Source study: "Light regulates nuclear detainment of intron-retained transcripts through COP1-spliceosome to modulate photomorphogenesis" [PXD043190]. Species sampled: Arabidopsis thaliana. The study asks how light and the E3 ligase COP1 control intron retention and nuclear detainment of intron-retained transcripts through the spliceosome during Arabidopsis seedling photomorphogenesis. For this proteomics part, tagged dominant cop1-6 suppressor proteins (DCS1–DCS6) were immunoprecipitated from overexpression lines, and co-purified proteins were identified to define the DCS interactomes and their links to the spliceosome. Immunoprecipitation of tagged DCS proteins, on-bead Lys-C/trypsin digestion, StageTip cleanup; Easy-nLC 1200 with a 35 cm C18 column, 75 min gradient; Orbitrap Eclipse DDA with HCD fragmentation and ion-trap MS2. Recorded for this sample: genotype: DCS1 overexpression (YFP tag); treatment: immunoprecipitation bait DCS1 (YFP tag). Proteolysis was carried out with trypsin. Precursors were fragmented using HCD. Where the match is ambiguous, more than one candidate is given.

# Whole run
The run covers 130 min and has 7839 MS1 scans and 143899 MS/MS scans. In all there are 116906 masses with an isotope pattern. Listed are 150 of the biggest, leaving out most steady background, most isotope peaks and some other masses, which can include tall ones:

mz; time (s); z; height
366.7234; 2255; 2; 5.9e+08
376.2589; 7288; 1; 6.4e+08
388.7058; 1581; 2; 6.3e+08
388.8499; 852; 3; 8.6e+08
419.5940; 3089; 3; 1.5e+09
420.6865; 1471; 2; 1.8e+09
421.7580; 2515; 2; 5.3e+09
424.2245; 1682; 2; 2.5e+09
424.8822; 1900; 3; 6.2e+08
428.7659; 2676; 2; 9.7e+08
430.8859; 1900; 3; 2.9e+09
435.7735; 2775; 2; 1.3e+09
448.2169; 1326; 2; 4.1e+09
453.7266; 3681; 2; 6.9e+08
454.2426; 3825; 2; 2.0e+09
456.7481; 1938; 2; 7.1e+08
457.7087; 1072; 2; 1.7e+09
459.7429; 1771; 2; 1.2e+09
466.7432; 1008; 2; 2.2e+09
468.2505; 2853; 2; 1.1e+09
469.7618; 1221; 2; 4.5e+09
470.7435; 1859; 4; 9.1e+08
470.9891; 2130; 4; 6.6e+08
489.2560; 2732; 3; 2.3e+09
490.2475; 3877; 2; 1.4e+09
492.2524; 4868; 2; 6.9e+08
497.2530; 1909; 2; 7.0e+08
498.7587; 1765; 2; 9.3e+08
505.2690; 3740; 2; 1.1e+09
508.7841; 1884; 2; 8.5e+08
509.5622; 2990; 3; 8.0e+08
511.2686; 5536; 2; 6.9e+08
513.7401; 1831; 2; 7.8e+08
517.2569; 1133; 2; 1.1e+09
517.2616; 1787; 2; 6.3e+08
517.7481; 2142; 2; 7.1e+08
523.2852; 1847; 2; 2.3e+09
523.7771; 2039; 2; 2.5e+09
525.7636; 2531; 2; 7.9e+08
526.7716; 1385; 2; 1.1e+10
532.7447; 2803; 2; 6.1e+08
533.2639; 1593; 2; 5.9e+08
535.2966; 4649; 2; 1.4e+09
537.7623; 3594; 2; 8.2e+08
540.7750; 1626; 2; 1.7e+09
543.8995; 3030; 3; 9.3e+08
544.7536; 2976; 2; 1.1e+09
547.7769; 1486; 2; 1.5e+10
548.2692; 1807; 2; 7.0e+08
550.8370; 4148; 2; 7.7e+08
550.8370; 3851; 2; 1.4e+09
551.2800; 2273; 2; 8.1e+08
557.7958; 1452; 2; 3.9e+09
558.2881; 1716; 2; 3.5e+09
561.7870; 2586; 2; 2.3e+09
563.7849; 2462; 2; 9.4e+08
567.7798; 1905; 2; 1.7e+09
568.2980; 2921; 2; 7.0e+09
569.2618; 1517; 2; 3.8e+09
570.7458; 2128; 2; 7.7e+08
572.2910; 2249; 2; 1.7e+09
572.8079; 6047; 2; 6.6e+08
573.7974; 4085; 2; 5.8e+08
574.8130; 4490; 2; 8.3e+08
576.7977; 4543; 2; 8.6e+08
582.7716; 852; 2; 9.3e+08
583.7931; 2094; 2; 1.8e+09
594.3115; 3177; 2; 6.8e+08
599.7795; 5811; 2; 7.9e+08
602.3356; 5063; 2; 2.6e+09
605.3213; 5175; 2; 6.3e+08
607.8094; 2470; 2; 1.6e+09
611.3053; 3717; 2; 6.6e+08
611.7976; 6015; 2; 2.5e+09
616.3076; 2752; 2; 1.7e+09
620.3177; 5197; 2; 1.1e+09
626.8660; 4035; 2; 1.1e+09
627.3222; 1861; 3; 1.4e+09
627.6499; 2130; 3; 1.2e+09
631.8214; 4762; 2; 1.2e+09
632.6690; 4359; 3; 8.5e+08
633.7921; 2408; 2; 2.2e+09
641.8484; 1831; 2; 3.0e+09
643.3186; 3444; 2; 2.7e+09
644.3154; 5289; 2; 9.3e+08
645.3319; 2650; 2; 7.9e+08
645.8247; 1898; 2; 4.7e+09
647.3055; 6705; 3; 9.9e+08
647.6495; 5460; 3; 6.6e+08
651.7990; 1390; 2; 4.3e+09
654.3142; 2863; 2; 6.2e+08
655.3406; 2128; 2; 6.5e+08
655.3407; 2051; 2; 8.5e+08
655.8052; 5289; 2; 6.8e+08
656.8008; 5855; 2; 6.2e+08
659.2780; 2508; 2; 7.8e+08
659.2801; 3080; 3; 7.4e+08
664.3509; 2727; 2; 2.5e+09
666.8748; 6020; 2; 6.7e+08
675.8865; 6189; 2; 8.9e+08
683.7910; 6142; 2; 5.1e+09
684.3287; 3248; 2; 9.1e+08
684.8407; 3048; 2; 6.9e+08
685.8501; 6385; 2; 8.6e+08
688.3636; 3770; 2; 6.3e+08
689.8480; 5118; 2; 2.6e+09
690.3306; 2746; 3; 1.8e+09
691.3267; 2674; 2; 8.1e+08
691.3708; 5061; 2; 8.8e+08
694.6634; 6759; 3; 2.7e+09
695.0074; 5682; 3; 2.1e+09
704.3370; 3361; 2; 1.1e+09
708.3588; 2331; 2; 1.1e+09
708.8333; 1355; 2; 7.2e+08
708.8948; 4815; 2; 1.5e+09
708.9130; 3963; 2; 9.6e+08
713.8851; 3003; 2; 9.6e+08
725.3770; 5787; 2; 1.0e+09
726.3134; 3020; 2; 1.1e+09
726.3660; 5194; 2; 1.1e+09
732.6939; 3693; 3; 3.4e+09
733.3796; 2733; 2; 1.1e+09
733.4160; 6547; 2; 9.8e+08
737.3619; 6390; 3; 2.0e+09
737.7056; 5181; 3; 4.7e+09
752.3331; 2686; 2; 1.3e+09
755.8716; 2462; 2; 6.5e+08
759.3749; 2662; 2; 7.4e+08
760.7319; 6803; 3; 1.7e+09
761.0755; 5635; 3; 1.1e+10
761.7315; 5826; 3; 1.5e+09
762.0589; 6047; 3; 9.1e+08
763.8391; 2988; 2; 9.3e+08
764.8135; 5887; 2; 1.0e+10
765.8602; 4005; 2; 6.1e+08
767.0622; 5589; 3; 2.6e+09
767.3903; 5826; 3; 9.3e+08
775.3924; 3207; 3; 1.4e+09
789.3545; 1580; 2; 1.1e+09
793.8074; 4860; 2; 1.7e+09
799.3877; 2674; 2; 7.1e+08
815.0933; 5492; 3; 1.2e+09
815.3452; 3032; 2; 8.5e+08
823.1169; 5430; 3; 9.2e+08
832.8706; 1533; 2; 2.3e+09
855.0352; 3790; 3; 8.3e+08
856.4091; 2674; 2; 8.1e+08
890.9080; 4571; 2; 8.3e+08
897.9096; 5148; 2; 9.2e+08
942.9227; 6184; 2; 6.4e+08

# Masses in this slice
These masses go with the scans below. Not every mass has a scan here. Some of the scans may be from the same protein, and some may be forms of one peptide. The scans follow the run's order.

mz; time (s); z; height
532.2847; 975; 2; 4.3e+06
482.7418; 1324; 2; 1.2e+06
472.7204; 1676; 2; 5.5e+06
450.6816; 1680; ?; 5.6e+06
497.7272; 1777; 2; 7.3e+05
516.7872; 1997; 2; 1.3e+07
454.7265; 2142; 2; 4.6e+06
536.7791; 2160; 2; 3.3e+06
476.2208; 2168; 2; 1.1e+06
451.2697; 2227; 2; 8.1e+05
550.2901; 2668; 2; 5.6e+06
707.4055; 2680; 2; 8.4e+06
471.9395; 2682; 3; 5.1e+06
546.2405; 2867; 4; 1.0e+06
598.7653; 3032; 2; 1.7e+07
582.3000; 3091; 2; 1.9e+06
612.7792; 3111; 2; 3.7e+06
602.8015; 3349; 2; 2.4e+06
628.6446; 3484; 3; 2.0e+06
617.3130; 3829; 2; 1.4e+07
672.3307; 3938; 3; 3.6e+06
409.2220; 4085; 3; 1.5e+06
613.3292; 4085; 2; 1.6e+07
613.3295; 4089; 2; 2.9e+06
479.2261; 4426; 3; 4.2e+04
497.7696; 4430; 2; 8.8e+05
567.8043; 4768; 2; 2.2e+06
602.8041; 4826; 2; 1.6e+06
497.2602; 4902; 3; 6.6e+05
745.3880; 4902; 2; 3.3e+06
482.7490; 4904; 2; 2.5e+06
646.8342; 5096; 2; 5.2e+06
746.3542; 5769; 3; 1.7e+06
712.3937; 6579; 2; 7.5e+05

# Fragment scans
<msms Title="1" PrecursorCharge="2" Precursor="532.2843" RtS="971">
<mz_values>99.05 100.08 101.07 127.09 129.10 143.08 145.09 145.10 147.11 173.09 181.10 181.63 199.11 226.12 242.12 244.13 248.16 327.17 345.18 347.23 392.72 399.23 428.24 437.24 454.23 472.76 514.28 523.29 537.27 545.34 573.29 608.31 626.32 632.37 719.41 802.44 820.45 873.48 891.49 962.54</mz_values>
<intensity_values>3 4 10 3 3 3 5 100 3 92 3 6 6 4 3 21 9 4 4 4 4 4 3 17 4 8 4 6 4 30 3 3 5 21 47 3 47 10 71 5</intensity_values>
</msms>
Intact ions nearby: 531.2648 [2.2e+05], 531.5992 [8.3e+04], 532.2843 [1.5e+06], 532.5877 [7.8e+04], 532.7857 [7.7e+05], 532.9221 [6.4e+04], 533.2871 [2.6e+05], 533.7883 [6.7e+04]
Putative peptide: TAATSSPTVTK
Assignment confidence: almost certain
Could also be: none in contention
Source protein: Protochlorophyllide reductase B, chloroplastic (PORB, P21218)
Marked peaks:
* 129.10 = y1-H2O+
* 143.08 = internal-AA
* 145.10 = a2+
* 147.11 = y1+
* 173.09 = b2+
* 181.10 = internal-PT-H2O
* 199.11 = internal-PT
* 226.12 = b3-H2O+
* 244.13 = b3+
* 248.16 = y2+
* 327.17 = b4-H2O+
* 345.18 = b4+
* 347.23 = y3+
* 399.23 = internal-PTVT
* 437.24 = y9-H2O++
* 472.76 = y10-H2O++
* 523.29 = prec-H2O++
* 545.34 = y5+
* 632.37 = y6+
* 719.41 = y7+
* 802.44 = y8-H2O+
* 820.45 = y8+
* 873.48 = y9-H2O+
* 891.49 = y9+
* 962.54 = y10+

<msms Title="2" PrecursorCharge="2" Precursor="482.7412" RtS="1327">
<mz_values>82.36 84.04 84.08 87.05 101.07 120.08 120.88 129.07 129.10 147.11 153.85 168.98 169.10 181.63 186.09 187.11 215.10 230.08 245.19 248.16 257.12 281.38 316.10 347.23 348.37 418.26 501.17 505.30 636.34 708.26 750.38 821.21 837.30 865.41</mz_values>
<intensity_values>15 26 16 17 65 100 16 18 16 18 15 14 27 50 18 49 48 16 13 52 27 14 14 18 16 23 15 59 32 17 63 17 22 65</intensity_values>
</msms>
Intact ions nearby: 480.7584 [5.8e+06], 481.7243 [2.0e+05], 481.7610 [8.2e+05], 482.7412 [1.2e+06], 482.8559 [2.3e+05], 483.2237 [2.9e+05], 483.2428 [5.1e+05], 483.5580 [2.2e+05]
Putative peptide: VDNMSAVTK
Assignment confidence: almost certain
Could also be: none in contention
Source protein: Metallo-beta-lactamase domain-containing protein (At4g33540, A0A5S9XYR1)
Marked peaks:
* 84.08 = immonium K-NH3
* 87.05 = immonium N
* 129.10 = y1-H2O+
* 147.11 = y1+
* 187.11 = a2+
* 215.10 = b2+
* 230.08 = internal-DN
* 248.16 = y2+
* 347.23 = y3+
* 418.26 = y4+
* 505.30 = y5+
* 636.34 = y6+
* 750.38 = y7+
* 865.41 = y8+

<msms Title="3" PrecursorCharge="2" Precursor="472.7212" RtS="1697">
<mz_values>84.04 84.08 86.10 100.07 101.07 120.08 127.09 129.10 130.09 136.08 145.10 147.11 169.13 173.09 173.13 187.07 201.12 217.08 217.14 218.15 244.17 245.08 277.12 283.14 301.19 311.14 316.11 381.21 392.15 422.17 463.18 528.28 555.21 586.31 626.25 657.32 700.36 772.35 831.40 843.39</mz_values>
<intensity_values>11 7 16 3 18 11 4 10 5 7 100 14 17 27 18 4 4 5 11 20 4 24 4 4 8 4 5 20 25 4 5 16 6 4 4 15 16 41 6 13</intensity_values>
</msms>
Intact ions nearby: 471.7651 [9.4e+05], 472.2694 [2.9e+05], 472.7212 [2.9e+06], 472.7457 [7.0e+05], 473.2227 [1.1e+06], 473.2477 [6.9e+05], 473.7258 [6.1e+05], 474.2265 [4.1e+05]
Putative peptide: TADEFYAK
Assignment confidence: almost certain
Could also be: none in contention
Source protein: Alpha/beta-Hydrolases superfamily protein (MAGL16, Q8VZV6)
Marked peaks:
* 84.04 = immonium E-H2O
* 84.08 = immonium K-NH3
* 120.08 = immonium F
* 129.10 = y1-H2O+
* 130.09 = y1-NH3+
* 136.08 = immonium Y
* 145.10 = a2+
* 147.11 = y1+
* 173.09 = b2+
* 187.07 = internal-AD
* 201.12 = y2-NH3+
* 217.08 = internal-DE-CO
* 218.15 = y2+
* 245.08 = internal-DE
* 277.12 = internal-EF
* 283.14 = internal-FY-CO
* 311.14 = internal-FY
* 316.11 = internal-ADE
* 381.21 = y3+
* 392.15 = internal-DEF
* 463.18 = internal-ADEF
* 528.28 = y4+
* 555.21 = internal-DEFY
* 657.32 = y5+
* 772.35 = y6+
* 843.39 = y7+

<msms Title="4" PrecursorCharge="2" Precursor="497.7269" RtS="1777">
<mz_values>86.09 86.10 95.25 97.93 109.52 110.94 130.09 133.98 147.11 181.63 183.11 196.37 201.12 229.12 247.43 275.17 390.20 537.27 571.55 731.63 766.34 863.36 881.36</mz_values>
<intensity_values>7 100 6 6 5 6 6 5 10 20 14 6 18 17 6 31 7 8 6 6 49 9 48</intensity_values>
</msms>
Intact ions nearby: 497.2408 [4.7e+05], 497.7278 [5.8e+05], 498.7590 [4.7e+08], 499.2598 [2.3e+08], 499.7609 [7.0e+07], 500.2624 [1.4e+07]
Putative peptide: IDGGDFDGAK
Assignment confidence: almost certain
Could also be: none in contention
Source protein: Protochlorophyllide reductase B, chloroplastic (PORB, P21218)
Marked peaks:
* 86.10 = immonium L/I
* 130.09 = y1-NH3+
* 147.11 = y1+
* 201.12 = a2+
* 229.12 = b2+
* 275.17 = y3+
* 390.20 = y4+
* 537.27 = y5+
* 766.34 = y8+
* 863.36 = y9-H2O+
* 881.36 = y9+

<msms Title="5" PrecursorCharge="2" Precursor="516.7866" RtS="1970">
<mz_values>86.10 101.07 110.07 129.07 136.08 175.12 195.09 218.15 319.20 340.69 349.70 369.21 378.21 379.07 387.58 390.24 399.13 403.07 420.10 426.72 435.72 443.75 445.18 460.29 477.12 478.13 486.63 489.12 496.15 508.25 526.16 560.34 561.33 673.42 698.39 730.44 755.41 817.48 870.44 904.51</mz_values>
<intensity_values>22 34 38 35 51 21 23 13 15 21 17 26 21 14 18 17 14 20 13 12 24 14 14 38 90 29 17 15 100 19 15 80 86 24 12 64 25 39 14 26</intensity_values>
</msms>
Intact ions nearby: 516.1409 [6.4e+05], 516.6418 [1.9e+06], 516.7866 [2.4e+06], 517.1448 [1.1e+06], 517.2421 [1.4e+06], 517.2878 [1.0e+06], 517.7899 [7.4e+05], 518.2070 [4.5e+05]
Putative peptide: GASSGLGLATAK
Assignment confidence: almost certain
Could also be: none in contention
Source protein: Protochlorophyllide reductase B, chloroplastic (PORB, P21218) (or a close relative)
Marked peaks:
* 86.10 = immonium L/I
* 101.07 = a2+
* 129.07 = b2+
* 218.15 = y2+
* 319.20 = y3+
* 390.24 = y4+
* 443.75 = y10-H2O++
* 560.34 = y6+
* 673.42 = y7+
* 730.44 = y8+
* 817.48 = y9+
* 904.51 = y10+

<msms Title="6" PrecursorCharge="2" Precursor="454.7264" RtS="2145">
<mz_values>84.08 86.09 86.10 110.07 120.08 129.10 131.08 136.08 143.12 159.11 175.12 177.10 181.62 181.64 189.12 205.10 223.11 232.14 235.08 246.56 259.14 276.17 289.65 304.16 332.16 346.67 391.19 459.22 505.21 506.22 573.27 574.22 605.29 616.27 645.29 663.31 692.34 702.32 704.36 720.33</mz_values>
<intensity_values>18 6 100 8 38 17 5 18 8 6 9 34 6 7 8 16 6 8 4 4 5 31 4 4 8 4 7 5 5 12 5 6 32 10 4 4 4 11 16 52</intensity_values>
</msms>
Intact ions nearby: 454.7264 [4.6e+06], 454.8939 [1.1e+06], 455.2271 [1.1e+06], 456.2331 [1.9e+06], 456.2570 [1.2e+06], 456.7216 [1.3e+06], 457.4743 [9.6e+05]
Putative peptide: GFVVDDTR
Assignment confidence: almost certain
Could also be: none in contention
Source protein: MMS19 nucleotide excision repair protein homolog (MMS19, Q0WVF8)
Marked peaks:
* 120.08 = immonium F
* 175.12 = y1+
* 177.10 = a2+
* 205.10 = b2+
* 259.14 = y2-NH3+
* 276.17 = y2+
* 304.16 = b3+
* 391.19 = y3+
* 506.22 = y4+
* 605.29 = y5+
* 704.36 = y6+

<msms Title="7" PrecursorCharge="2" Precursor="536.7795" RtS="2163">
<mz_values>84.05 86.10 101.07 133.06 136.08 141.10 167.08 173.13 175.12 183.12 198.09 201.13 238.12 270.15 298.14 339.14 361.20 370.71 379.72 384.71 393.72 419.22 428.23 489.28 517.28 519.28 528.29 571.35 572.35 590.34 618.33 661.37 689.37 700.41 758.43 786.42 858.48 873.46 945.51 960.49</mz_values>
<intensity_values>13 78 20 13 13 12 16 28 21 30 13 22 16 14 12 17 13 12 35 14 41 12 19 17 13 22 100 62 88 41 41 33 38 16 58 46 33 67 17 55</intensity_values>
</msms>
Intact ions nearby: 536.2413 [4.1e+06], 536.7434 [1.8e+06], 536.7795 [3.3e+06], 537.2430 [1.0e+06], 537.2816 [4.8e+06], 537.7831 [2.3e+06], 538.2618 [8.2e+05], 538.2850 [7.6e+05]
Putative peptide: QSGTQPIWR
Assignment confidence: about even
Could also be: none in contention
Source protein: Plastidial pyruvate kinase 2 (PKP2, Q9FLW9), if the peptide is right
Marked peaks:
* 84.05 = immonium Q-NH3
* 86.10 = immonium L/I
* 101.07 = a1+
* 175.12 = y1+
* 198.09 = b2-H2O+
* 361.20 = y2+
* 571.35 = y4+

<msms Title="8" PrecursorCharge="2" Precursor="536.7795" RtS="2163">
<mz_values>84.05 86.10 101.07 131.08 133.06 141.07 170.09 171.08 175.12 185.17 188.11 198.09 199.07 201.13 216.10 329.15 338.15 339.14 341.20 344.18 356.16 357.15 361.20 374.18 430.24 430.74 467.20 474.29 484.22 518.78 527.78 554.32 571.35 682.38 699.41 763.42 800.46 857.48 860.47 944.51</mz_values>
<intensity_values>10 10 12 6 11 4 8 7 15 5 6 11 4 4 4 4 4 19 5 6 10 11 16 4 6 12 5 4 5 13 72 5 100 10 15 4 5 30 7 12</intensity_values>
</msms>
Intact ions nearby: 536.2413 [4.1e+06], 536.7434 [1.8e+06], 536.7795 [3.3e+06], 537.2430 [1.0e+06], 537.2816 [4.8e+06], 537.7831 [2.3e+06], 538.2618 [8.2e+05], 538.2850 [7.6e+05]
Putative peptide: QSGTQPIWR
Assignment confidence: almost certain
Could also be: none in contention
Source protein: Plastidial pyruvate kinase 2 (PKP2, Q9FLW9)
Marked peaks:
* 84.05 = immonium Q-NH3
* 86.10 = immonium L/I
* 101.07 = a1+
* 175.12 = y1+
* 188.11 = a2+
* 198.09 = b2-H2O+
* 199.07 = b2-NH3+
* 216.10 = b2+
* 344.18 = y2-NH3+
* 356.16 = b4-H2O+
* 357.15 = b4-NH3+
* 361.20 = y2+
* 374.18 = b4+
* 474.29 = y3+
* 484.22 = b5-H2O+
* 527.78 = prec-H2O++
* 554.32 = y4-NH3+
* 571.35 = y4+
* 682.38 = y5-NH3+
* 699.41 = y5+
* 800.46 = y6+
* 857.48 = y7+
* 944.51 = y8+

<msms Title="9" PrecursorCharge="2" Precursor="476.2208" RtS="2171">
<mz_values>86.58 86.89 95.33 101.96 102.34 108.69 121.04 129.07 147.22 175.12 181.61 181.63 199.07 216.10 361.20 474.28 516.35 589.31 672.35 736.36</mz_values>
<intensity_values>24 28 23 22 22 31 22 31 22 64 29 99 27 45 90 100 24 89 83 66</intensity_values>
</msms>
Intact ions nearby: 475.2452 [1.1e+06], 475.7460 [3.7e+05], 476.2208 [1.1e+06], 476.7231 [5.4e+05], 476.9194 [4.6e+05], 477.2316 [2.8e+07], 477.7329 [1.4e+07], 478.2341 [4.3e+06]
Putative peptide: TNM[+15.9949]DLWR
Assignment confidence: almost certain
Could also be: none in contention
Source protein: Protein TRIGALACTOSYLDIACYLGLYCEROL 4, chloroplastic (TGD4, Q9M903)
Marked peaks:
* 175.12 = y1+
* 199.07 = b2-NH3+
* 216.10 = b2+
* 361.20 = y2+
* 474.28 = y3+
* 589.31 = y4+
* 672.35 = y5-CH4SO+
* 736.36 = y5+

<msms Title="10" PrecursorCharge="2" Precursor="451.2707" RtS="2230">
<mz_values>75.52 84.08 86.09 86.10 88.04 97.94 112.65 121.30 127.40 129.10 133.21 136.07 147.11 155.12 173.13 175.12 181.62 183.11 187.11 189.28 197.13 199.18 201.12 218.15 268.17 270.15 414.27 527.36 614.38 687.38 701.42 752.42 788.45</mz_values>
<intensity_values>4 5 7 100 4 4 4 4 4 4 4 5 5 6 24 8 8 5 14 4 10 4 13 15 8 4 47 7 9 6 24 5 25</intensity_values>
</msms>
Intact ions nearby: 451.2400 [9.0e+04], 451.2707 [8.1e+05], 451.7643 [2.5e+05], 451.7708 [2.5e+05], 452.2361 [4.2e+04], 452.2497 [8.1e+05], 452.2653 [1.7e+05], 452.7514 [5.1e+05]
Putative peptide: LSSSLPVAK
Assignment confidence: almost certain
Could also be: none in contention
Source protein: MMS19 nucleotide excision repair protein homolog (MMS19, Q0WVF8)
Marked peaks:
* 84.08 = immonium K-NH3
* 86.10 = immonium L/I
* 129.10 = y1-H2O+
* 147.11 = y1+
* 173.13 = a2+
* 183.11 = b2-H2O+
* 197.13 = internal-PV
* 201.12 = b2+
* 218.15 = y2+
* 268.17 = internal-PVA
* 270.15 = b3-H2O+
* 414.27 = y4+
* 527.36 = y5+
* 614.38 = y6+
* 701.42 = y7+
* 788.45 = y8+

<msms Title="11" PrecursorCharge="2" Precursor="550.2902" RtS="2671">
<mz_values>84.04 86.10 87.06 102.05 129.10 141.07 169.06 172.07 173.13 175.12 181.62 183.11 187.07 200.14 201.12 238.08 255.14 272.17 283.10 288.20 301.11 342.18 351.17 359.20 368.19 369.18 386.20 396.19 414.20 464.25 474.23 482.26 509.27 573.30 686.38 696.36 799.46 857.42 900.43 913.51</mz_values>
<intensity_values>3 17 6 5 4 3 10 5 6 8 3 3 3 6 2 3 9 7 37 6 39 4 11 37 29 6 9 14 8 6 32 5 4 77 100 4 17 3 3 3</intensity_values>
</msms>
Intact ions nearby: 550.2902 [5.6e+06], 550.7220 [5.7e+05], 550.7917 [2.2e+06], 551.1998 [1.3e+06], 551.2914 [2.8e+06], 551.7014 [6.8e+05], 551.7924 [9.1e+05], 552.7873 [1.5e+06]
Putative peptide: EGNILVDSPR
Assignment confidence: almost certain
Could also be: none in contention
Source protein: Metallo-beta-lactamase domain-containing protein (At4g33540, A0A5S9XYR1)
Marked peaks:
* 84.04 = immonium E-H2O
* 86.10 = immonium L/I
* 87.06 = immonium N
* 102.05 = a1+
* 169.06 = b2-H2O+
* 172.07 = internal-GN
* 175.12 = y1+
* 187.07 = b2+
* 255.14 = y2-NH3+
* 272.17 = y2+
* 283.10 = b3-H2O+
* 301.11 = b3+
* 342.18 = y3-NH3+
* 359.20 = y3+
* 386.20 = a4+
* 396.19 = b4-H2O+
* 414.20 = b4+
* 474.23 = y4+
* 509.27 = b5-H2O+
* 573.30 = y5+
* 686.38 = y6+
* 799.46 = y7+
* 913.51 = y8+

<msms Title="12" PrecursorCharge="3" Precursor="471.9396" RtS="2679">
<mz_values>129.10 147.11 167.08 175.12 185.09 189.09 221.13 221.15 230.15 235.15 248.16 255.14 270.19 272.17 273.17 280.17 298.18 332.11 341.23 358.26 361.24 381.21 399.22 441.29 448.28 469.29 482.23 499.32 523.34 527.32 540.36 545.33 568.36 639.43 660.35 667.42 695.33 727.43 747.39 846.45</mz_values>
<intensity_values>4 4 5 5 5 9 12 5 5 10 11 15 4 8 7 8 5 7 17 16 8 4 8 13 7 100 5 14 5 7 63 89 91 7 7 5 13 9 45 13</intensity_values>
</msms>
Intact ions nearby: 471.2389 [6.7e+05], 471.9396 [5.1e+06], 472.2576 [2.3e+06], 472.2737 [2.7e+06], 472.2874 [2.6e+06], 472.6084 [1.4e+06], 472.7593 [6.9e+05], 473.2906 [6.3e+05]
Putative peptide: RLAQVVSDPSLTK
Assignment confidence: almost certain
Could also be: none in contention
Source protein: Protochlorophyllide reductase B, chloroplastic (PORB, P21218)
Marked peaks:
* 129.10 = y1-H2O+
* 147.11 = y1+
* 167.08 = internal-PS-H2O
* 185.09 = internal-PS
* 230.15 = y2-H2O+
* 235.15 = b4++
* 248.16 = y2+
* 270.19 = b2+
* 273.17 = y5++
* 280.17 = internal-PSL-H2O
* 298.18 = internal-PSL
* 341.23 = b3+
* 361.24 = y3+
* 399.22 = internal-PSLT
* 441.29 = a4+
* 448.28 = y4+
* 469.29 = b4+
* 527.32 = y5-H2O+
* 540.36 = a5+
* 545.33 = y5+
* 568.36 = b5+
* 639.43 = a6+
* 660.35 = y6+
* 667.42 = b6+
* 747.39 = y7+
* 846.45 = y8+

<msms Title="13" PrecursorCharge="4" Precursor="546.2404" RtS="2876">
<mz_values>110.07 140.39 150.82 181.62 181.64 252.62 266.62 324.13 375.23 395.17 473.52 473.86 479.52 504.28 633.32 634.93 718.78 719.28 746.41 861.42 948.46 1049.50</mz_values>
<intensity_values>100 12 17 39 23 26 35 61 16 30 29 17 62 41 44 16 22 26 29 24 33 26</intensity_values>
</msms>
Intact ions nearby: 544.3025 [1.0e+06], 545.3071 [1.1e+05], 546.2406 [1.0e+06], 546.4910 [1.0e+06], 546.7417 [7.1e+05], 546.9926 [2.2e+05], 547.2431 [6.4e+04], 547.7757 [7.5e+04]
Putative peptide: HADAHDFDSHTSDLEEISR
Assignment confidence: almost certain
Could also be: none in contention
Source protein: Photosystem I P700 chlorophyll a apoprotein A1 (psaA, P56766)
Marked peaks:
* 110.07 = immonium H
* 266.62 = b5++
* 324.13 = b3+
* 375.23 = y3+
* 395.17 = b4+
* 479.52 = b13+++
* 504.28 = y4+
* 633.32 = y5+
* 718.78 = b13++
* 719.28 = b13++ M+1
* 746.41 = y6+
* 861.42 = y7+
* 948.46 = y8+
* 1049.50 = y9+

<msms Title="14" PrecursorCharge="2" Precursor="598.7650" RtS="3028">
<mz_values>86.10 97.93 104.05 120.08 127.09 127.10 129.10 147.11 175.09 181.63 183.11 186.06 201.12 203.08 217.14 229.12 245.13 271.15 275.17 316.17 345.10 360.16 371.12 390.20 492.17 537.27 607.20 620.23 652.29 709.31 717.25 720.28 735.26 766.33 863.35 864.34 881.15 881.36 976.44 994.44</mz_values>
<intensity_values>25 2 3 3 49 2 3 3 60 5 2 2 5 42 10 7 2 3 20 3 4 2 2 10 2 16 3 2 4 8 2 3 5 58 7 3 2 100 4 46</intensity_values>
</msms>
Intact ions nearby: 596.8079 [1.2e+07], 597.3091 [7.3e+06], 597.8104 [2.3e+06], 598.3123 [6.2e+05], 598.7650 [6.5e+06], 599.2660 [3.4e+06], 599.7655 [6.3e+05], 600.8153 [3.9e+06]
Relative to scan 4, this peptide measures about 202.08 Da heavier. The peaks in common include that scan's y1+, y3+, y4+, y5+, y8+ and y9+.
Putative peptide: AMIDGGDFDGAK
Assignment confidence: almost certain
Could also be: none in contention
Source protein: Protochlorophyllide reductase B, chloroplastic (PORB, P21218)
Marked peaks:
* 86.10 = immonium L/I
* 104.05 = immonium M
* 120.08 = immonium F
* 129.10 = y1-H2O+
* 147.11 = y1+
* 175.09 = a2+
* 201.12 = y2-NH3+
* 203.08 = b2+
* 217.14 = internal-MI-CO
* 229.12 = internal-ID
* 245.13 = internal-MI
* 275.17 = y3+
* 316.17 = b3+
* 345.10 = internal-DGGD
* 390.20 = y4+
* 537.27 = y5+
* 652.29 = y6+
* 709.31 = y7+
* 766.33 = y8+
* 863.35 = y9-H2O+
* 864.34 = y9-NH3+
* 881.36 = y9+
* 976.44 = y10-H2O+
* 994.44 = y10+

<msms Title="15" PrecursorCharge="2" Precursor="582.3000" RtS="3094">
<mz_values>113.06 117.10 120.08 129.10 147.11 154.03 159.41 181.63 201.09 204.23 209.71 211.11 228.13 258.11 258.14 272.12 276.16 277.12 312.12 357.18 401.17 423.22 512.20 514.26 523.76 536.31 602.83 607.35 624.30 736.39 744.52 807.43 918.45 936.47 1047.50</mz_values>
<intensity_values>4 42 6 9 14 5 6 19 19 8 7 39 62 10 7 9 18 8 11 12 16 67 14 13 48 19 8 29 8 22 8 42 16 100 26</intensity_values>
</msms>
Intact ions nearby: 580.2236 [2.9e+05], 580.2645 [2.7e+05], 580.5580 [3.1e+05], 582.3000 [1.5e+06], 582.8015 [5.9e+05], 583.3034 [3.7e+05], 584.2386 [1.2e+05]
Putative peptide: VQEAEAIFEK
Assignment confidence: almost certain
Could also be: none in contention
Source protein: Pentatricopeptide repeat-containing protein At1g80270, mitochondrial (At1g80270, Q9C977)
Marked peaks:
* 120.08 = immonium F
* 129.10 = y1-H2O+
* 147.11 = y1+
* 201.09 = internal-EA
* 211.11 = b2-NH3+
* 228.13 = b2+
* 258.11 = internal-QE
* 258.14 = y2-H2O+
* 272.12 = internal-AEA
* 276.16 = y2+
* 277.12 = internal-FE
* 357.18 = b3+
* 401.17 = internal-EAEA
* 423.22 = y3+
* 523.76 = y9-H2O++
* 536.31 = y4+
* 607.35 = y5+
* 736.39 = y6+
* 807.43 = y7+
* 918.45 = y8-H2O+
* 936.47 = y8+
* 1047.50 = y9-NH3+

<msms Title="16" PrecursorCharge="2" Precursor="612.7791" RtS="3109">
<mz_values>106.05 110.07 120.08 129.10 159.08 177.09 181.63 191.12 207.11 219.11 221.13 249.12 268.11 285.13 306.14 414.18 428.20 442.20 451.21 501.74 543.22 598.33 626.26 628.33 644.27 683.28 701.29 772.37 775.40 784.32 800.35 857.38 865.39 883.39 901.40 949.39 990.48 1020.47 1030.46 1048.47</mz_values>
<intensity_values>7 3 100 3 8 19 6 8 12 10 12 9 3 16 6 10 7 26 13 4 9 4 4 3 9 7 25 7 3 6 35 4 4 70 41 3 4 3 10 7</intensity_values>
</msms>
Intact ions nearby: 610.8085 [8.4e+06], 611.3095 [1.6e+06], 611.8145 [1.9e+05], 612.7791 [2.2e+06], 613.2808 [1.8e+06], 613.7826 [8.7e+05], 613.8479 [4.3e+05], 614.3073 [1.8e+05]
Putative peptide: FHEETGVTFAS
Assignment confidence: almost certain
Could also be: none in contention
Source protein: Protochlorophyllide reductase B, chloroplastic (PORB, P21218)
Marked peaks:
* 106.05 = y1+
* 110.07 = immonium H
* 120.08 = immonium F
* 159.08 = y2-H2O+
* 177.09 = y2+
* 191.12 = internal-FA-CO
* 219.11 = internal-FA
* 221.13 = internal-TF-CO
* 249.12 = internal-TF
* 285.13 = b2+
* 306.14 = y3-H2O+
* 414.18 = b3+
* 442.20 = b8-H2O++
* 451.21 = b8++
* 543.22 = b4+
* 626.26 = b5-H2O+
* 644.27 = b5+
* 683.28 = b6-H2O+
* 701.29 = b6+
* 800.35 = b7+
* 883.39 = b8-H2O+
* 901.40 = b8+
* 1020.47 = a9+
* 1030.46 = b9-H2O+
* 1048.47 = b9+

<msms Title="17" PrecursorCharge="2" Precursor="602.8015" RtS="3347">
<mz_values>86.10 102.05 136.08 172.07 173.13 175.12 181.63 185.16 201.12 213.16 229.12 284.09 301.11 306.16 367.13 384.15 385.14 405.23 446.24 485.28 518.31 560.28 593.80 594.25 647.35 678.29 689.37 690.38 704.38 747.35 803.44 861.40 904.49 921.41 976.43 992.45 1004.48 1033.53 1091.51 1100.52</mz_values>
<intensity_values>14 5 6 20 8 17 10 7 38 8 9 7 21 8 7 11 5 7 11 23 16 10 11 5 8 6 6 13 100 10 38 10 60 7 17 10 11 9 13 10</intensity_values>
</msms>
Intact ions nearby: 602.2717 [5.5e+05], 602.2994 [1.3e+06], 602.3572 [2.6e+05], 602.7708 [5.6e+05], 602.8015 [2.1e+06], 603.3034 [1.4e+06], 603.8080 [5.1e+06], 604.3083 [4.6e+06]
Putative peptide: NGETVGEIVMR
Assignment confidence: almost certain
Could also be: none in contention
Source protein: Probable acyl-activating enzyme 5, peroxisomal (AAE5, Q9FFE6) (or a close relative)
Marked peaks:
* 86.10 = immonium L/I
* 102.05 = immonium E
* 172.07 = b2+
* 173.13 = internal-TV-CO
* 175.12 = y1+
* 185.16 = internal-IV-CO
* 201.12 = internal-TV
* 213.16 = internal-IV
* 284.09 = b3-NH3+
* 301.11 = b3+
* 306.16 = y2+
* 384.15 = b4-H2O+
* 385.14 = b4-NH3+
* 405.23 = y3+
* 518.31 = y4+
* 593.80 = prec-H2O++
* 647.35 = y5+
* 704.38 = y6+
* 803.44 = y7+
* 904.49 = y8+
* 1033.53 = y9+

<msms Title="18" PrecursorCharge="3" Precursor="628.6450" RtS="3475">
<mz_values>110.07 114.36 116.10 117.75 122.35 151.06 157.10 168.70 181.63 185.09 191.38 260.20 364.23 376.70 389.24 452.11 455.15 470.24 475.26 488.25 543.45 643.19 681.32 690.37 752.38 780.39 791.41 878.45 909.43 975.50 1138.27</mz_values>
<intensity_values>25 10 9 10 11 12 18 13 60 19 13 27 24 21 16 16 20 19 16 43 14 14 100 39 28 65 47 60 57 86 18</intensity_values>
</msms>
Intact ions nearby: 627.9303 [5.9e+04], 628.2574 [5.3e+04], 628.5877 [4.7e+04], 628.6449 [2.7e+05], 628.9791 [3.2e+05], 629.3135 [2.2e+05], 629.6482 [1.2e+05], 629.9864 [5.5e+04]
Putative peptide: ILHSDDVEPSTSDVELK
Assignment confidence: almost certain
Could also be: none in contention
Source protein: Metallo-beta-lactamase domain-containing protein (At4g33540, A0A5S9XYR1)
Marked peaks:
* 110.07 = immonium H
* 157.10 = internal-PS-CO
* 185.09 = internal-PS
* 260.20 = y2+
* 364.23 = b3+
* 389.24 = y3+
* 455.15 = internal-HSDD
* 488.25 = y9++
* 681.32 = b6+
* 690.37 = y6+
* 780.39 = b7+
* 791.41 = y7+
* 878.45 = y8+
* 909.43 = b8+
* 975.50 = y9+

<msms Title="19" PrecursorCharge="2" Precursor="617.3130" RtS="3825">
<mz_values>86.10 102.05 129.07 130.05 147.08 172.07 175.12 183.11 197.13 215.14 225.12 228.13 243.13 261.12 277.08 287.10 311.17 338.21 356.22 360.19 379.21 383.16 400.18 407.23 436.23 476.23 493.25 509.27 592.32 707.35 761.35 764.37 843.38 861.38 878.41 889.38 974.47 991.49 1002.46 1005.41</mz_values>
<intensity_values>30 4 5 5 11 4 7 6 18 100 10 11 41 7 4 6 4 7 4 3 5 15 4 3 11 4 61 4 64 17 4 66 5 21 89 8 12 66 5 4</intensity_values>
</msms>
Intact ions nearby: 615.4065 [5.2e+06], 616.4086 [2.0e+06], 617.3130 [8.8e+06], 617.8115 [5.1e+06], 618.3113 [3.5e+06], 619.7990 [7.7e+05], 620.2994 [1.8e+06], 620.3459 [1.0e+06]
Putative peptide: EILNGDVGGGFR
Assignment confidence: almost certain
Could also be: none in contention
Source protein: Photosystem I P700 chlorophyll a apoprotein A1 (psaA, P56766)
Marked peaks:
* 86.10 = immonium L/I
* 102.05 = a1+
* 172.07 = internal-NG
* 175.12 = y1+
* 215.14 = a2+
* 225.12 = b2-H2O+
* 228.13 = internal-LN
* 243.13 = b2+
* 287.10 = internal-NGD
* 338.21 = b3-H2O+
* 356.22 = b3+
* 379.21 = y3+
* 400.18 = internal-LNGD
* 436.23 = y4+
* 476.23 = y5-NH3+
* 493.25 = y5+
* 509.27 = b5-H2O+
* 592.32 = y6+
* 707.35 = y7+
* 764.37 = y8+
* 861.38 = y9-NH3+
* 878.41 = y9+
* 974.47 = y10-NH3+
* 991.49 = y10+

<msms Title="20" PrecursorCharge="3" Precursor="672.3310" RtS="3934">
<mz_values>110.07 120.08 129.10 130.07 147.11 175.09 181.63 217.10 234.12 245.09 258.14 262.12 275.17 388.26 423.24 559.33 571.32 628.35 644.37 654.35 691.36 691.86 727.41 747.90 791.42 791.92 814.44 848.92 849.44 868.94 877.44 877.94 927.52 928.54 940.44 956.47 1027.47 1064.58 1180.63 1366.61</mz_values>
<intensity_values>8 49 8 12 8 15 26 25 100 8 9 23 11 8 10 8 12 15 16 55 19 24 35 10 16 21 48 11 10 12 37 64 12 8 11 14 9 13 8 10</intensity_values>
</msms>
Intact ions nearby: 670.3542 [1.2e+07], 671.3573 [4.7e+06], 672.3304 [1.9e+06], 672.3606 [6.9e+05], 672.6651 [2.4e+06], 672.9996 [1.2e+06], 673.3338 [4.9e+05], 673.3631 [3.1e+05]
Putative peptide: NFGDSITTDHISPAGNIQK
Assignment confidence: almost certain
Could also be: none in contention
Source protein: Aconitate hydratase 3, mitochondrial (ACO3, Q9SIB9)
Marked peaks:
* 110.07 = immonium H
* 120.08 = immonium F
* 129.10 = y1-H2O+
* 147.11 = y1+
* 234.12 = a2+
* 245.09 = b2-NH3+
* 258.14 = y2-NH3+
* 262.12 = b2+
* 275.17 = y2+
* 388.26 = y3+
* 559.33 = y5+
* 691.36 = y13++
* 691.86 = y13++ M+1
* 727.41 = y7+
* 747.90 = y14++
* 791.42 = y15++
* 791.92 = y15++ M+1
* 814.44 = y8+
* 848.92 = y16++
* 868.94 = y17-NH3++
* 877.44 = y17++
* 877.94 = y17++ M+1
* 927.52 = y9+
* 1064.58 = y10+

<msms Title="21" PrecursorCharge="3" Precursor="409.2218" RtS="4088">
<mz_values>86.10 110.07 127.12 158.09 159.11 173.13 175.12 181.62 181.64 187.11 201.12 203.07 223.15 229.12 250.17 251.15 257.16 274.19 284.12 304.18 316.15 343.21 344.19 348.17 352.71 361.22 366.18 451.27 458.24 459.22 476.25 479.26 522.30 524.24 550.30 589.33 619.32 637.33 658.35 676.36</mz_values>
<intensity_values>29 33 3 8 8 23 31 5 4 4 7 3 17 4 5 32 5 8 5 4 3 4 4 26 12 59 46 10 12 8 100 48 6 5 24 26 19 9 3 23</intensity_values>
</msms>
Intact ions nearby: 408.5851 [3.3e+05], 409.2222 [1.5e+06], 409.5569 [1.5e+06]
Putative peptide: HLDLASLDSVR
Assignment confidence: almost certain
Could also be: none in contention
Source protein: Protochlorophyllide reductase B, chloroplastic (PORB, P21218) (or a close relative)
Marked peaks:
* 86.10 = immonium L/I
* 110.07 = immonium H
* 158.09 = y1-NH3+
* 159.11 = internal-SV-CO
* 173.13 = internal-SL-CO
* 175.12 = y1+
* 187.11 = internal-SV
* 201.12 = internal-SL
* 203.07 = internal-DS
* 223.15 = a2+
* 229.12 = internal-LD
* 251.15 = b2+
* 257.16 = y2-NH3+
* 274.19 = y2+
* 343.21 = y3-H2O+
* 344.19 = y3-NH3+
* 348.17 = b3-H2O+
* 361.22 = y3+
* 366.18 = b3+
* 451.27 = a4+
* 458.24 = y4-H2O+
* 459.22 = y4-NH3+
* 476.25 = y4+
* 479.26 = b4+
* 522.30 = a5+
* 550.30 = b5+
* 589.33 = y5+
* 619.32 = b6-H2O+
* 637.33 = b6+
* 658.35 = y6-H2O+
* 676.36 = y6+

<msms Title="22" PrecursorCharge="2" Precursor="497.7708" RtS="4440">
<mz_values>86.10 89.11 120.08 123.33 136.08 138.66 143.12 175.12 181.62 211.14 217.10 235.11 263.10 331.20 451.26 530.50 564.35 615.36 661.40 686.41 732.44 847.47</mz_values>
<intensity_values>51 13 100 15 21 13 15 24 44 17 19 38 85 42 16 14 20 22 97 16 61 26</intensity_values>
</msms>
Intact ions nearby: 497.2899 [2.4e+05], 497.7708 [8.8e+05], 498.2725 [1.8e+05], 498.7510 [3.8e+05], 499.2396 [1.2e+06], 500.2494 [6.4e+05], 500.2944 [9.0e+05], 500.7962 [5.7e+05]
Putative peptide: FDAPLIYR
Assignment confidence: almost certain
Could also be: none in contention
Source protein: Probable acyl-activating enzyme 5, peroxisomal (AAE5, Q9FFE6) (or a close relative)
Marked peaks:
* 86.10 = immonium L/I
* 120.08 = immonium F
* 136.08 = immonium Y
* 175.12 = y1+
* 211.14 = internal-PL
* 235.11 = a2+
* 263.10 = b2+
* 331.20 = y5++
* 451.26 = y3+
* 564.35 = y4+
* 661.40 = y5+
* 732.44 = y6+
* 847.47 = y7+

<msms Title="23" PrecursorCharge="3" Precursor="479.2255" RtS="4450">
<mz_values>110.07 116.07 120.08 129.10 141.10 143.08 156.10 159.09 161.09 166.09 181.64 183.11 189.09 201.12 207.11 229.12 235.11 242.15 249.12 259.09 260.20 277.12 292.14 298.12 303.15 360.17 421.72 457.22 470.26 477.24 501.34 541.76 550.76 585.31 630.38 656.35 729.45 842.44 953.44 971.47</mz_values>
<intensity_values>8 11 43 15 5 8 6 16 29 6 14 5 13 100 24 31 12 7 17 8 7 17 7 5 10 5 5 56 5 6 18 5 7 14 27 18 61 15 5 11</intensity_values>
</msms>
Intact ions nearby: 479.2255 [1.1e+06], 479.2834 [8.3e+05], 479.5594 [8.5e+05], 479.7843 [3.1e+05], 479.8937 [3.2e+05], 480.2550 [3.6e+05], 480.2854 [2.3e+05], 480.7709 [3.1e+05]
Putative peptide: TSFEEWAKPGHF
Assignment confidence: almost certain
Could also be: none in contention
Source protein: Photosystem I P700 chlorophyll a apoprotein A1 (psaA, P56766)
Marked peaks:
* 110.07 = immonium H
* 120.08 = immonium F
* 159.09 = immonium W
* 161.09 = a2+
* 166.09 = y1+
* 189.09 = b2+
* 292.14 = internal-PGH
* 303.15 = y2+
* 360.17 = y3+
* 421.72 = y7++
* 457.22 = y4+
* 477.24 = y8-H2O++
* 541.76 = y9-H2O++
* 550.76 = y9++
* 585.31 = y5+
* 656.35 = y6+
* 842.44 = y7+
* 971.47 = y8+

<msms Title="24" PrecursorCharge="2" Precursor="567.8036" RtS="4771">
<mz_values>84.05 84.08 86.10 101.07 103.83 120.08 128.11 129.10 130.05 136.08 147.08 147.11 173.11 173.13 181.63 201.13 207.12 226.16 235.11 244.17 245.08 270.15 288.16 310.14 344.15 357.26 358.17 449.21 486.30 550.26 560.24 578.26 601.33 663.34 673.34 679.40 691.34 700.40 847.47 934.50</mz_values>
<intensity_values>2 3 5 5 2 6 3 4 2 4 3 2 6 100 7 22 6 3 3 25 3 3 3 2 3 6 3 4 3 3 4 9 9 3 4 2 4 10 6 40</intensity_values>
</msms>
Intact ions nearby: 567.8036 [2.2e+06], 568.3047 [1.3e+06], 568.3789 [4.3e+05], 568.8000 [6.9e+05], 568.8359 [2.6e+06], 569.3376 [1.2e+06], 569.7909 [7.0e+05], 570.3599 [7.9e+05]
Putative peptide: TVSFVDELPK
Assignment confidence: almost certain
Could also be: none in contention
Source protein: Probable acyl-activating enzyme 5, peroxisomal (AAE5, Q9FFE6)
Marked peaks:
* 84.05 = immonium E-H2O
* 84.08 = immonium K-NH3
* 86.10 = immonium L/I
* 120.08 = immonium F
* 129.10 = y1-H2O+
* 147.11 = y1+
* 173.13 = a2+
* 201.13 = b2+
* 207.12 = internal-SF-CO
* 226.16 = y2-H2O+
* 235.11 = internal-SF
* 244.17 = y2+
* 245.08 = internal-DE
* 270.15 = b3-H2O+
* 288.16 = b3+
* 357.26 = y3+
* 358.17 = internal-DEL
* 449.21 = internal-SFVD
* 486.30 = y4+
* 601.33 = y5+
* 700.40 = y6+
* 847.47 = y7+
* 934.50 = y8+

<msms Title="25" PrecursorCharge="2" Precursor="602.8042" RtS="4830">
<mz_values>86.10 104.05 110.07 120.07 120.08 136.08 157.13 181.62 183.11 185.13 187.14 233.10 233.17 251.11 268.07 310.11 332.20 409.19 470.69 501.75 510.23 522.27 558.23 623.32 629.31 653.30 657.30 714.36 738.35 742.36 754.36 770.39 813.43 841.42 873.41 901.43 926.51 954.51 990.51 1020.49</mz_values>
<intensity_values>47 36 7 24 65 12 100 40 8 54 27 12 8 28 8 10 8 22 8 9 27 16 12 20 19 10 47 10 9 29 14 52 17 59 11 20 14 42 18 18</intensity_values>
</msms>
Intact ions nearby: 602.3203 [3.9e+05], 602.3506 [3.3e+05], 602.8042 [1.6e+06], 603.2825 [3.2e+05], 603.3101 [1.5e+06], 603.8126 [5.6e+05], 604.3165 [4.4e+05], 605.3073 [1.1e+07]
Putative peptide: ALFTGDHVIMT
Assignment confidence: almost certain
Could also be: none in contention
Source protein: Metallo-beta-lactamase domain-containing protein (At4g33540, A0A5S9XYR1)
Marked peaks:
* 86.10 = immonium L/I
* 104.05 = immonium M
* 110.07 = immonium H
* 120.07 = y1+
* 120.08 = immonium F
* 157.13 = a2+
* 185.13 = b2+
* 233.10 = y2-H2O+
* 251.11 = y2+
* 332.20 = b3+
* 409.19 = internal-GDHV
* 714.36 = a7+
* 742.36 = b7+
* 754.36 = y7-H2O+
* 813.43 = a8+
* 841.42 = b8+
* 873.41 = y8+
* 926.51 = a9+
* 954.51 = b9+
* 1020.49 = y9+

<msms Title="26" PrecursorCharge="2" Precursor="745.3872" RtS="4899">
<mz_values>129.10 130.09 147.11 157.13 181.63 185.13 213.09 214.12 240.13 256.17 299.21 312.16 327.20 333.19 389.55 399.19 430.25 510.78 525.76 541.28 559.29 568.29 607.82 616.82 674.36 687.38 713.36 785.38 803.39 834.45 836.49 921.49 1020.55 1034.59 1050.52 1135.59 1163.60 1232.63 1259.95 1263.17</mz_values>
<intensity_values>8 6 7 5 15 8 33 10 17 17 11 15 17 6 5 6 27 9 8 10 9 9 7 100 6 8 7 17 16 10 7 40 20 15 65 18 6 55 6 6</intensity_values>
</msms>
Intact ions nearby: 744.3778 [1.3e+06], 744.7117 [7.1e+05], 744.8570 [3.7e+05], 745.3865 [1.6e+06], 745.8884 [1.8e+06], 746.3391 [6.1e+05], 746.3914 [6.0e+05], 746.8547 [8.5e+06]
Putative peptide: GSIPDVSFKEPWK
Assignment confidence: almost certain
Could also be: none in contention
Source protein: Alpha/beta-Hydrolases superfamily protein (MAGL16, Q8VZV6)
Marked peaks:
* 129.10 = y1-H2O+
* 130.09 = y1-NH3+
* 147.11 = y1+
* 213.09 = internal-PD
* 240.13 = b3-H2O+
* 312.16 = internal-PDV
* 333.19 = y2+
* 399.19 = internal-PDVS
* 430.25 = y3+
* 510.78 = y8++
* 541.28 = y4-H2O+
* 559.29 = y4+
* 568.29 = y9++
* 607.82 = y10-H2O++
* 616.82 = y10++
* 687.38 = y5+
* 785.38 = b8-H2O+
* 803.39 = b8+
* 834.45 = y6+
* 921.49 = y7+
* 1020.55 = y8+
* 1135.59 = y9+
* 1232.63 = y10+

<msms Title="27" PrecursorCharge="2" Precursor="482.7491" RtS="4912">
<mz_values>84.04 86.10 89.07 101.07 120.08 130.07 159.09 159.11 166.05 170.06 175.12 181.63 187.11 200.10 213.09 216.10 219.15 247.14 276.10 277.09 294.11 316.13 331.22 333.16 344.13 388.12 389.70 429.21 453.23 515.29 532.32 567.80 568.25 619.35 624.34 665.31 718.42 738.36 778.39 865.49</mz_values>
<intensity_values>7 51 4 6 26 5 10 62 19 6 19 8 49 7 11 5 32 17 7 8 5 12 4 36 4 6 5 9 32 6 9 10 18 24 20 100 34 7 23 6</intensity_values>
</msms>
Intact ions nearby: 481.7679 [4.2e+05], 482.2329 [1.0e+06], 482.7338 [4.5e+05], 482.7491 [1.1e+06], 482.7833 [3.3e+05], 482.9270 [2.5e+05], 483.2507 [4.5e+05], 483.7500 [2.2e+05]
Putative peptide: SVLPDMFR
Assignment confidence: almost certain
Could also be: none in contention
Source protein: Aconitate hydratase 3, mitochondrial (ACO3, Q9SIB9)
Marked peaks:
* 86.10 = immonium L/I
* 120.08 = immonium F
* 159.11 = a2+
* 175.12 = y1+
* 187.11 = b2+
* 213.09 = internal-PD
* 333.16 = y5++
* 344.13 = internal-PDM
* 389.70 = y6++
* 453.23 = y3+
* 568.25 = y4+
* 665.31 = y5+
* 778.39 = y6+

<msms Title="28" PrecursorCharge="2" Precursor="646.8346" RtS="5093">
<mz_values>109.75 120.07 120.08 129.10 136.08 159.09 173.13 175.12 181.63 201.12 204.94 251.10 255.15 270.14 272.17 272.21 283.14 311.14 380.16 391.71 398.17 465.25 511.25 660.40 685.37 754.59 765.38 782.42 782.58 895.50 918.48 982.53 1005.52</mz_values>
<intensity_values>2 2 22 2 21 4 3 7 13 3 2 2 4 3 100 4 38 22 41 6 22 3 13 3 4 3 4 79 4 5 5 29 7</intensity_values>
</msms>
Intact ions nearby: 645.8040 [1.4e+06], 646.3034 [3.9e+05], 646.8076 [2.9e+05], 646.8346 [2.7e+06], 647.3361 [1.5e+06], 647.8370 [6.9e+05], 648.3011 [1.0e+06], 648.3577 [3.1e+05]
Putative peptide: FYSLPALNDPR
Assignment confidence: almost certain
Could also be: none in contention
Source protein: Aconitate hydratase 3, mitochondrial (ACO3, Q9SIB9)
Marked peaks:
* 120.08 = immonium F
* 136.08 = immonium Y
* 173.13 = internal-SL-CO
* 175.12 = y1+
* 201.12 = internal-SL
* 251.10 = internal-YS
* 255.15 = y2-NH3+
* 272.17 = y2+
* 283.14 = a2+
* 311.14 = b2+
* 380.16 = b3-H2O+
* 391.71 = y7++
* 398.17 = b3+
* 511.25 = b4+
* 685.37 = y6+
* 782.42 = y7+
* 895.50 = y8+
* 982.53 = y9+

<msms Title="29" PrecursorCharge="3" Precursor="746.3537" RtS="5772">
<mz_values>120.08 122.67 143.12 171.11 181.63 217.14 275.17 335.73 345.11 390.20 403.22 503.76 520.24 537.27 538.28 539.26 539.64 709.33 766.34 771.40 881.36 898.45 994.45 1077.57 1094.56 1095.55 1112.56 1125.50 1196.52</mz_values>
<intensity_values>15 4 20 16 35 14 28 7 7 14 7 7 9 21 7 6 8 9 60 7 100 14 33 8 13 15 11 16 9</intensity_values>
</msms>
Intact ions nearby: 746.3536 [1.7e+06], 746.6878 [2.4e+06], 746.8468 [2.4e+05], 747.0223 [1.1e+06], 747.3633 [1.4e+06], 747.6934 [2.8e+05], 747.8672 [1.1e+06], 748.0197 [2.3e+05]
Against scan 14, the neutral mass is about 1040.52 Da heavier. Recurring here: that scan's y3+, y4+, y5+, y7+, y8+, y9+ and y10+.
Putative peptide: GLAGGLNGLNSSAMIDGGDFDGAK
Assignment confidence: highly likely
Could also be: none in contention
Source protein: Protochlorophyllide reductase B, chloroplastic (PORB, P21218)
Marked peaks:
* 120.08 = immonium F
* 143.12 = a2+
* 171.11 = b2+
* 275.17 = y3+
* 345.11 = internal-DGGD
* 390.20 = y4+
* 520.24 = y5-NH3+
* 537.27 = y5+
* 709.33 = y7+
* 766.34 = y8+
* 881.36 = y9+
* 994.45 = y10+
* 1094.56 = b13-H2O+
* 1095.55 = b13-NH3+
* 1112.56 = b13+
* 1125.50 = y11+
* 1196.52 = y12+

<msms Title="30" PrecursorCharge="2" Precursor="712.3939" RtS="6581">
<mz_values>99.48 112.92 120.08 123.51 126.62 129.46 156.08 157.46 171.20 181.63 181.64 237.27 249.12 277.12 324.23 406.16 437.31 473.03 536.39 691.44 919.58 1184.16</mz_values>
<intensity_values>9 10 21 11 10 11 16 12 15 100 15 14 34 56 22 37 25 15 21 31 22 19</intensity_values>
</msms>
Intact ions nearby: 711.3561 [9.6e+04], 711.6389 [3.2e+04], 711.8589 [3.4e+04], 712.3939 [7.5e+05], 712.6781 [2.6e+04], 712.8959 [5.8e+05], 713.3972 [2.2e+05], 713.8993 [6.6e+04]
Putative peptide: FEEVEVPLLIVH
Assignment confidence: highly likely
Could also be: none in contention
Source protein: Alpha/beta-Hydrolases superfamily protein (MAGL16, Q8VZV6)
Marked peaks:
* 120.08 = immonium F
* 156.08 = y1+
* 249.12 = a2+
* 277.12 = b2+
* 324.23 = internal-PLL
* 406.16 = b3+
* 437.31 = internal-PLLI
* 691.44 = y6+
* 919.58 = y8+

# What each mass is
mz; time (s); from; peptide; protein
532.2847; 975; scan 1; TAATSSPTVTK; PORB
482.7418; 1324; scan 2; VDNMSAVTK; Metallo-beta-lactamase domain-containing protein (A0A5S9XYR1)
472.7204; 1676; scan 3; TADEFYAK; MAGL16
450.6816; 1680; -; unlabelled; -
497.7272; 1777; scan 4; IDGGDFDGAK; PORB
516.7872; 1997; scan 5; GASSGLGLATAK; PORB (or a close relative)
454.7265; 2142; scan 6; GFVVDDTR; MMS19
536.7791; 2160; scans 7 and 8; QSGTQPIWR; PKP2
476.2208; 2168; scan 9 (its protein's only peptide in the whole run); TNM[+15.9949]DLWR; TGD4 (rests on one peptide)
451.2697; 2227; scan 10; LSSSLPVAK; MMS19
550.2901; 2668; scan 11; EGNILVDSPR; Metallo-beta-lactamase domain-containing protein (A0A5S9XYR1)
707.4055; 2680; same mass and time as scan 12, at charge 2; RLAQVVSDPSLTK; PORB
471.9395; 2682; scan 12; RLAQVVSDPSLTK; PORB
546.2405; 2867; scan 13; HADAHDFDSHTSDLEEISR; psaA
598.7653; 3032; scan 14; AMIDGGDFDGAK; PORB
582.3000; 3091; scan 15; VQEAEAIFEK; At1g80270
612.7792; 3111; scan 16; FHEETGVTFAS; PORB
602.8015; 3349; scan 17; NGETVGEIVMR; AAE5 (or a close relative)
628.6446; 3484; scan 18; ILHSDDVEPSTSDVELK; Metallo-beta-lactamase domain-containing protein (A0A5S9XYR1)
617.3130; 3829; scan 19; EILNGDVGGGFR; psaA
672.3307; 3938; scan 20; NFGDSITTDHISPAGNIQK; ACO3
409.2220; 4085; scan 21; HLDLASLDSVR; PORB (or a close relative)
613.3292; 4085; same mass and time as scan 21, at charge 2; HLDLASLDSVR; PORB (or a close relative)
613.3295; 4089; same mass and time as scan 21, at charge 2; HLDLASLDSVR; PORB (or a close relative)
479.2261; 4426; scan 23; TSFEEWAKPGHF; psaA
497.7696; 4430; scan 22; FDAPLIYR; AAE5 (or a close relative)
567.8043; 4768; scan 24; TVSFVDELPK; AAE5
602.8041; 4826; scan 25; ALFTGDHVIMT; Metallo-beta-lactamase domain-containing protein (A0A5S9XYR1)
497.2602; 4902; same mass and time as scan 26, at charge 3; GSIPDVSFKEPWK; MAGL16
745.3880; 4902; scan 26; GSIPDVSFKEPWK; MAGL16
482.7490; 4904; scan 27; SVLPDMFR; ACO3
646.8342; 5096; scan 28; FYSLPALNDPR; ACO3
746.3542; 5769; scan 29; GLAGGLNGLNSSAMIDGGDFDGAK; PORB
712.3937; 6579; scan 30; FEEVEVPLLIVH; MAGL16

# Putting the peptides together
- Scans 1, 4, 5, 12, 14, 16, 21 and 29: 8 peptides of Protochlorophyllide reductase B, chloroplastic (PORB, P21218). These scans cover residues 68-78, 95-106, 144-154, 251-274, 294-304 and 347-359 of its 401 residues. 2 of the peptides could also come from a close relative.
- Scans 2, 11, 18 and 25: 4 peptides of Metallo-beta-lactamase domain-containing protein (At4g33540, A0A5S9XYR1). These scans cover residues 89-97, 170-179, 220-236 and 271-281 of its 355 residues.
- Scans 3, 26 and 30: 3 peptides of Alpha/beta-Hydrolases superfamily protein (MAGL16, Q8VZV6). These scans cover residues 19-26, 201-213 and 247-258 of its 330 residues.
- Scans 6 and 10: 2 peptides of MMS19 nucleotide excision repair protein homolog (MMS19, Q0WVF8). These scans cover residues 272-280 and 359-366 of its 1134 residues.
- Scans 13, 19 and 23: 3 peptides of Photosystem I P700 chlorophyll a apoprotein A1 (psaA, P56766). These scans cover residues 21-32, 50-68 and 122-133 of its 750 residues.
- Scans 17, 22 and 24: 3 peptides of Probable acyl-activating enzyme 5, peroxisomal (AAE5, Q9FFE6). These scans cover residues 260-267, 385-395 and 517-526 of its 552 residues. 2 of the peptides could also come from a close relative.
- Scans 20, 27 and 28: 3 peptides of Aconitate hydratase 3, mitochondrial (ACO3, Q9SIB9). These scans cover residues 117-127, 699-706 and 766-784 of its 990 residues.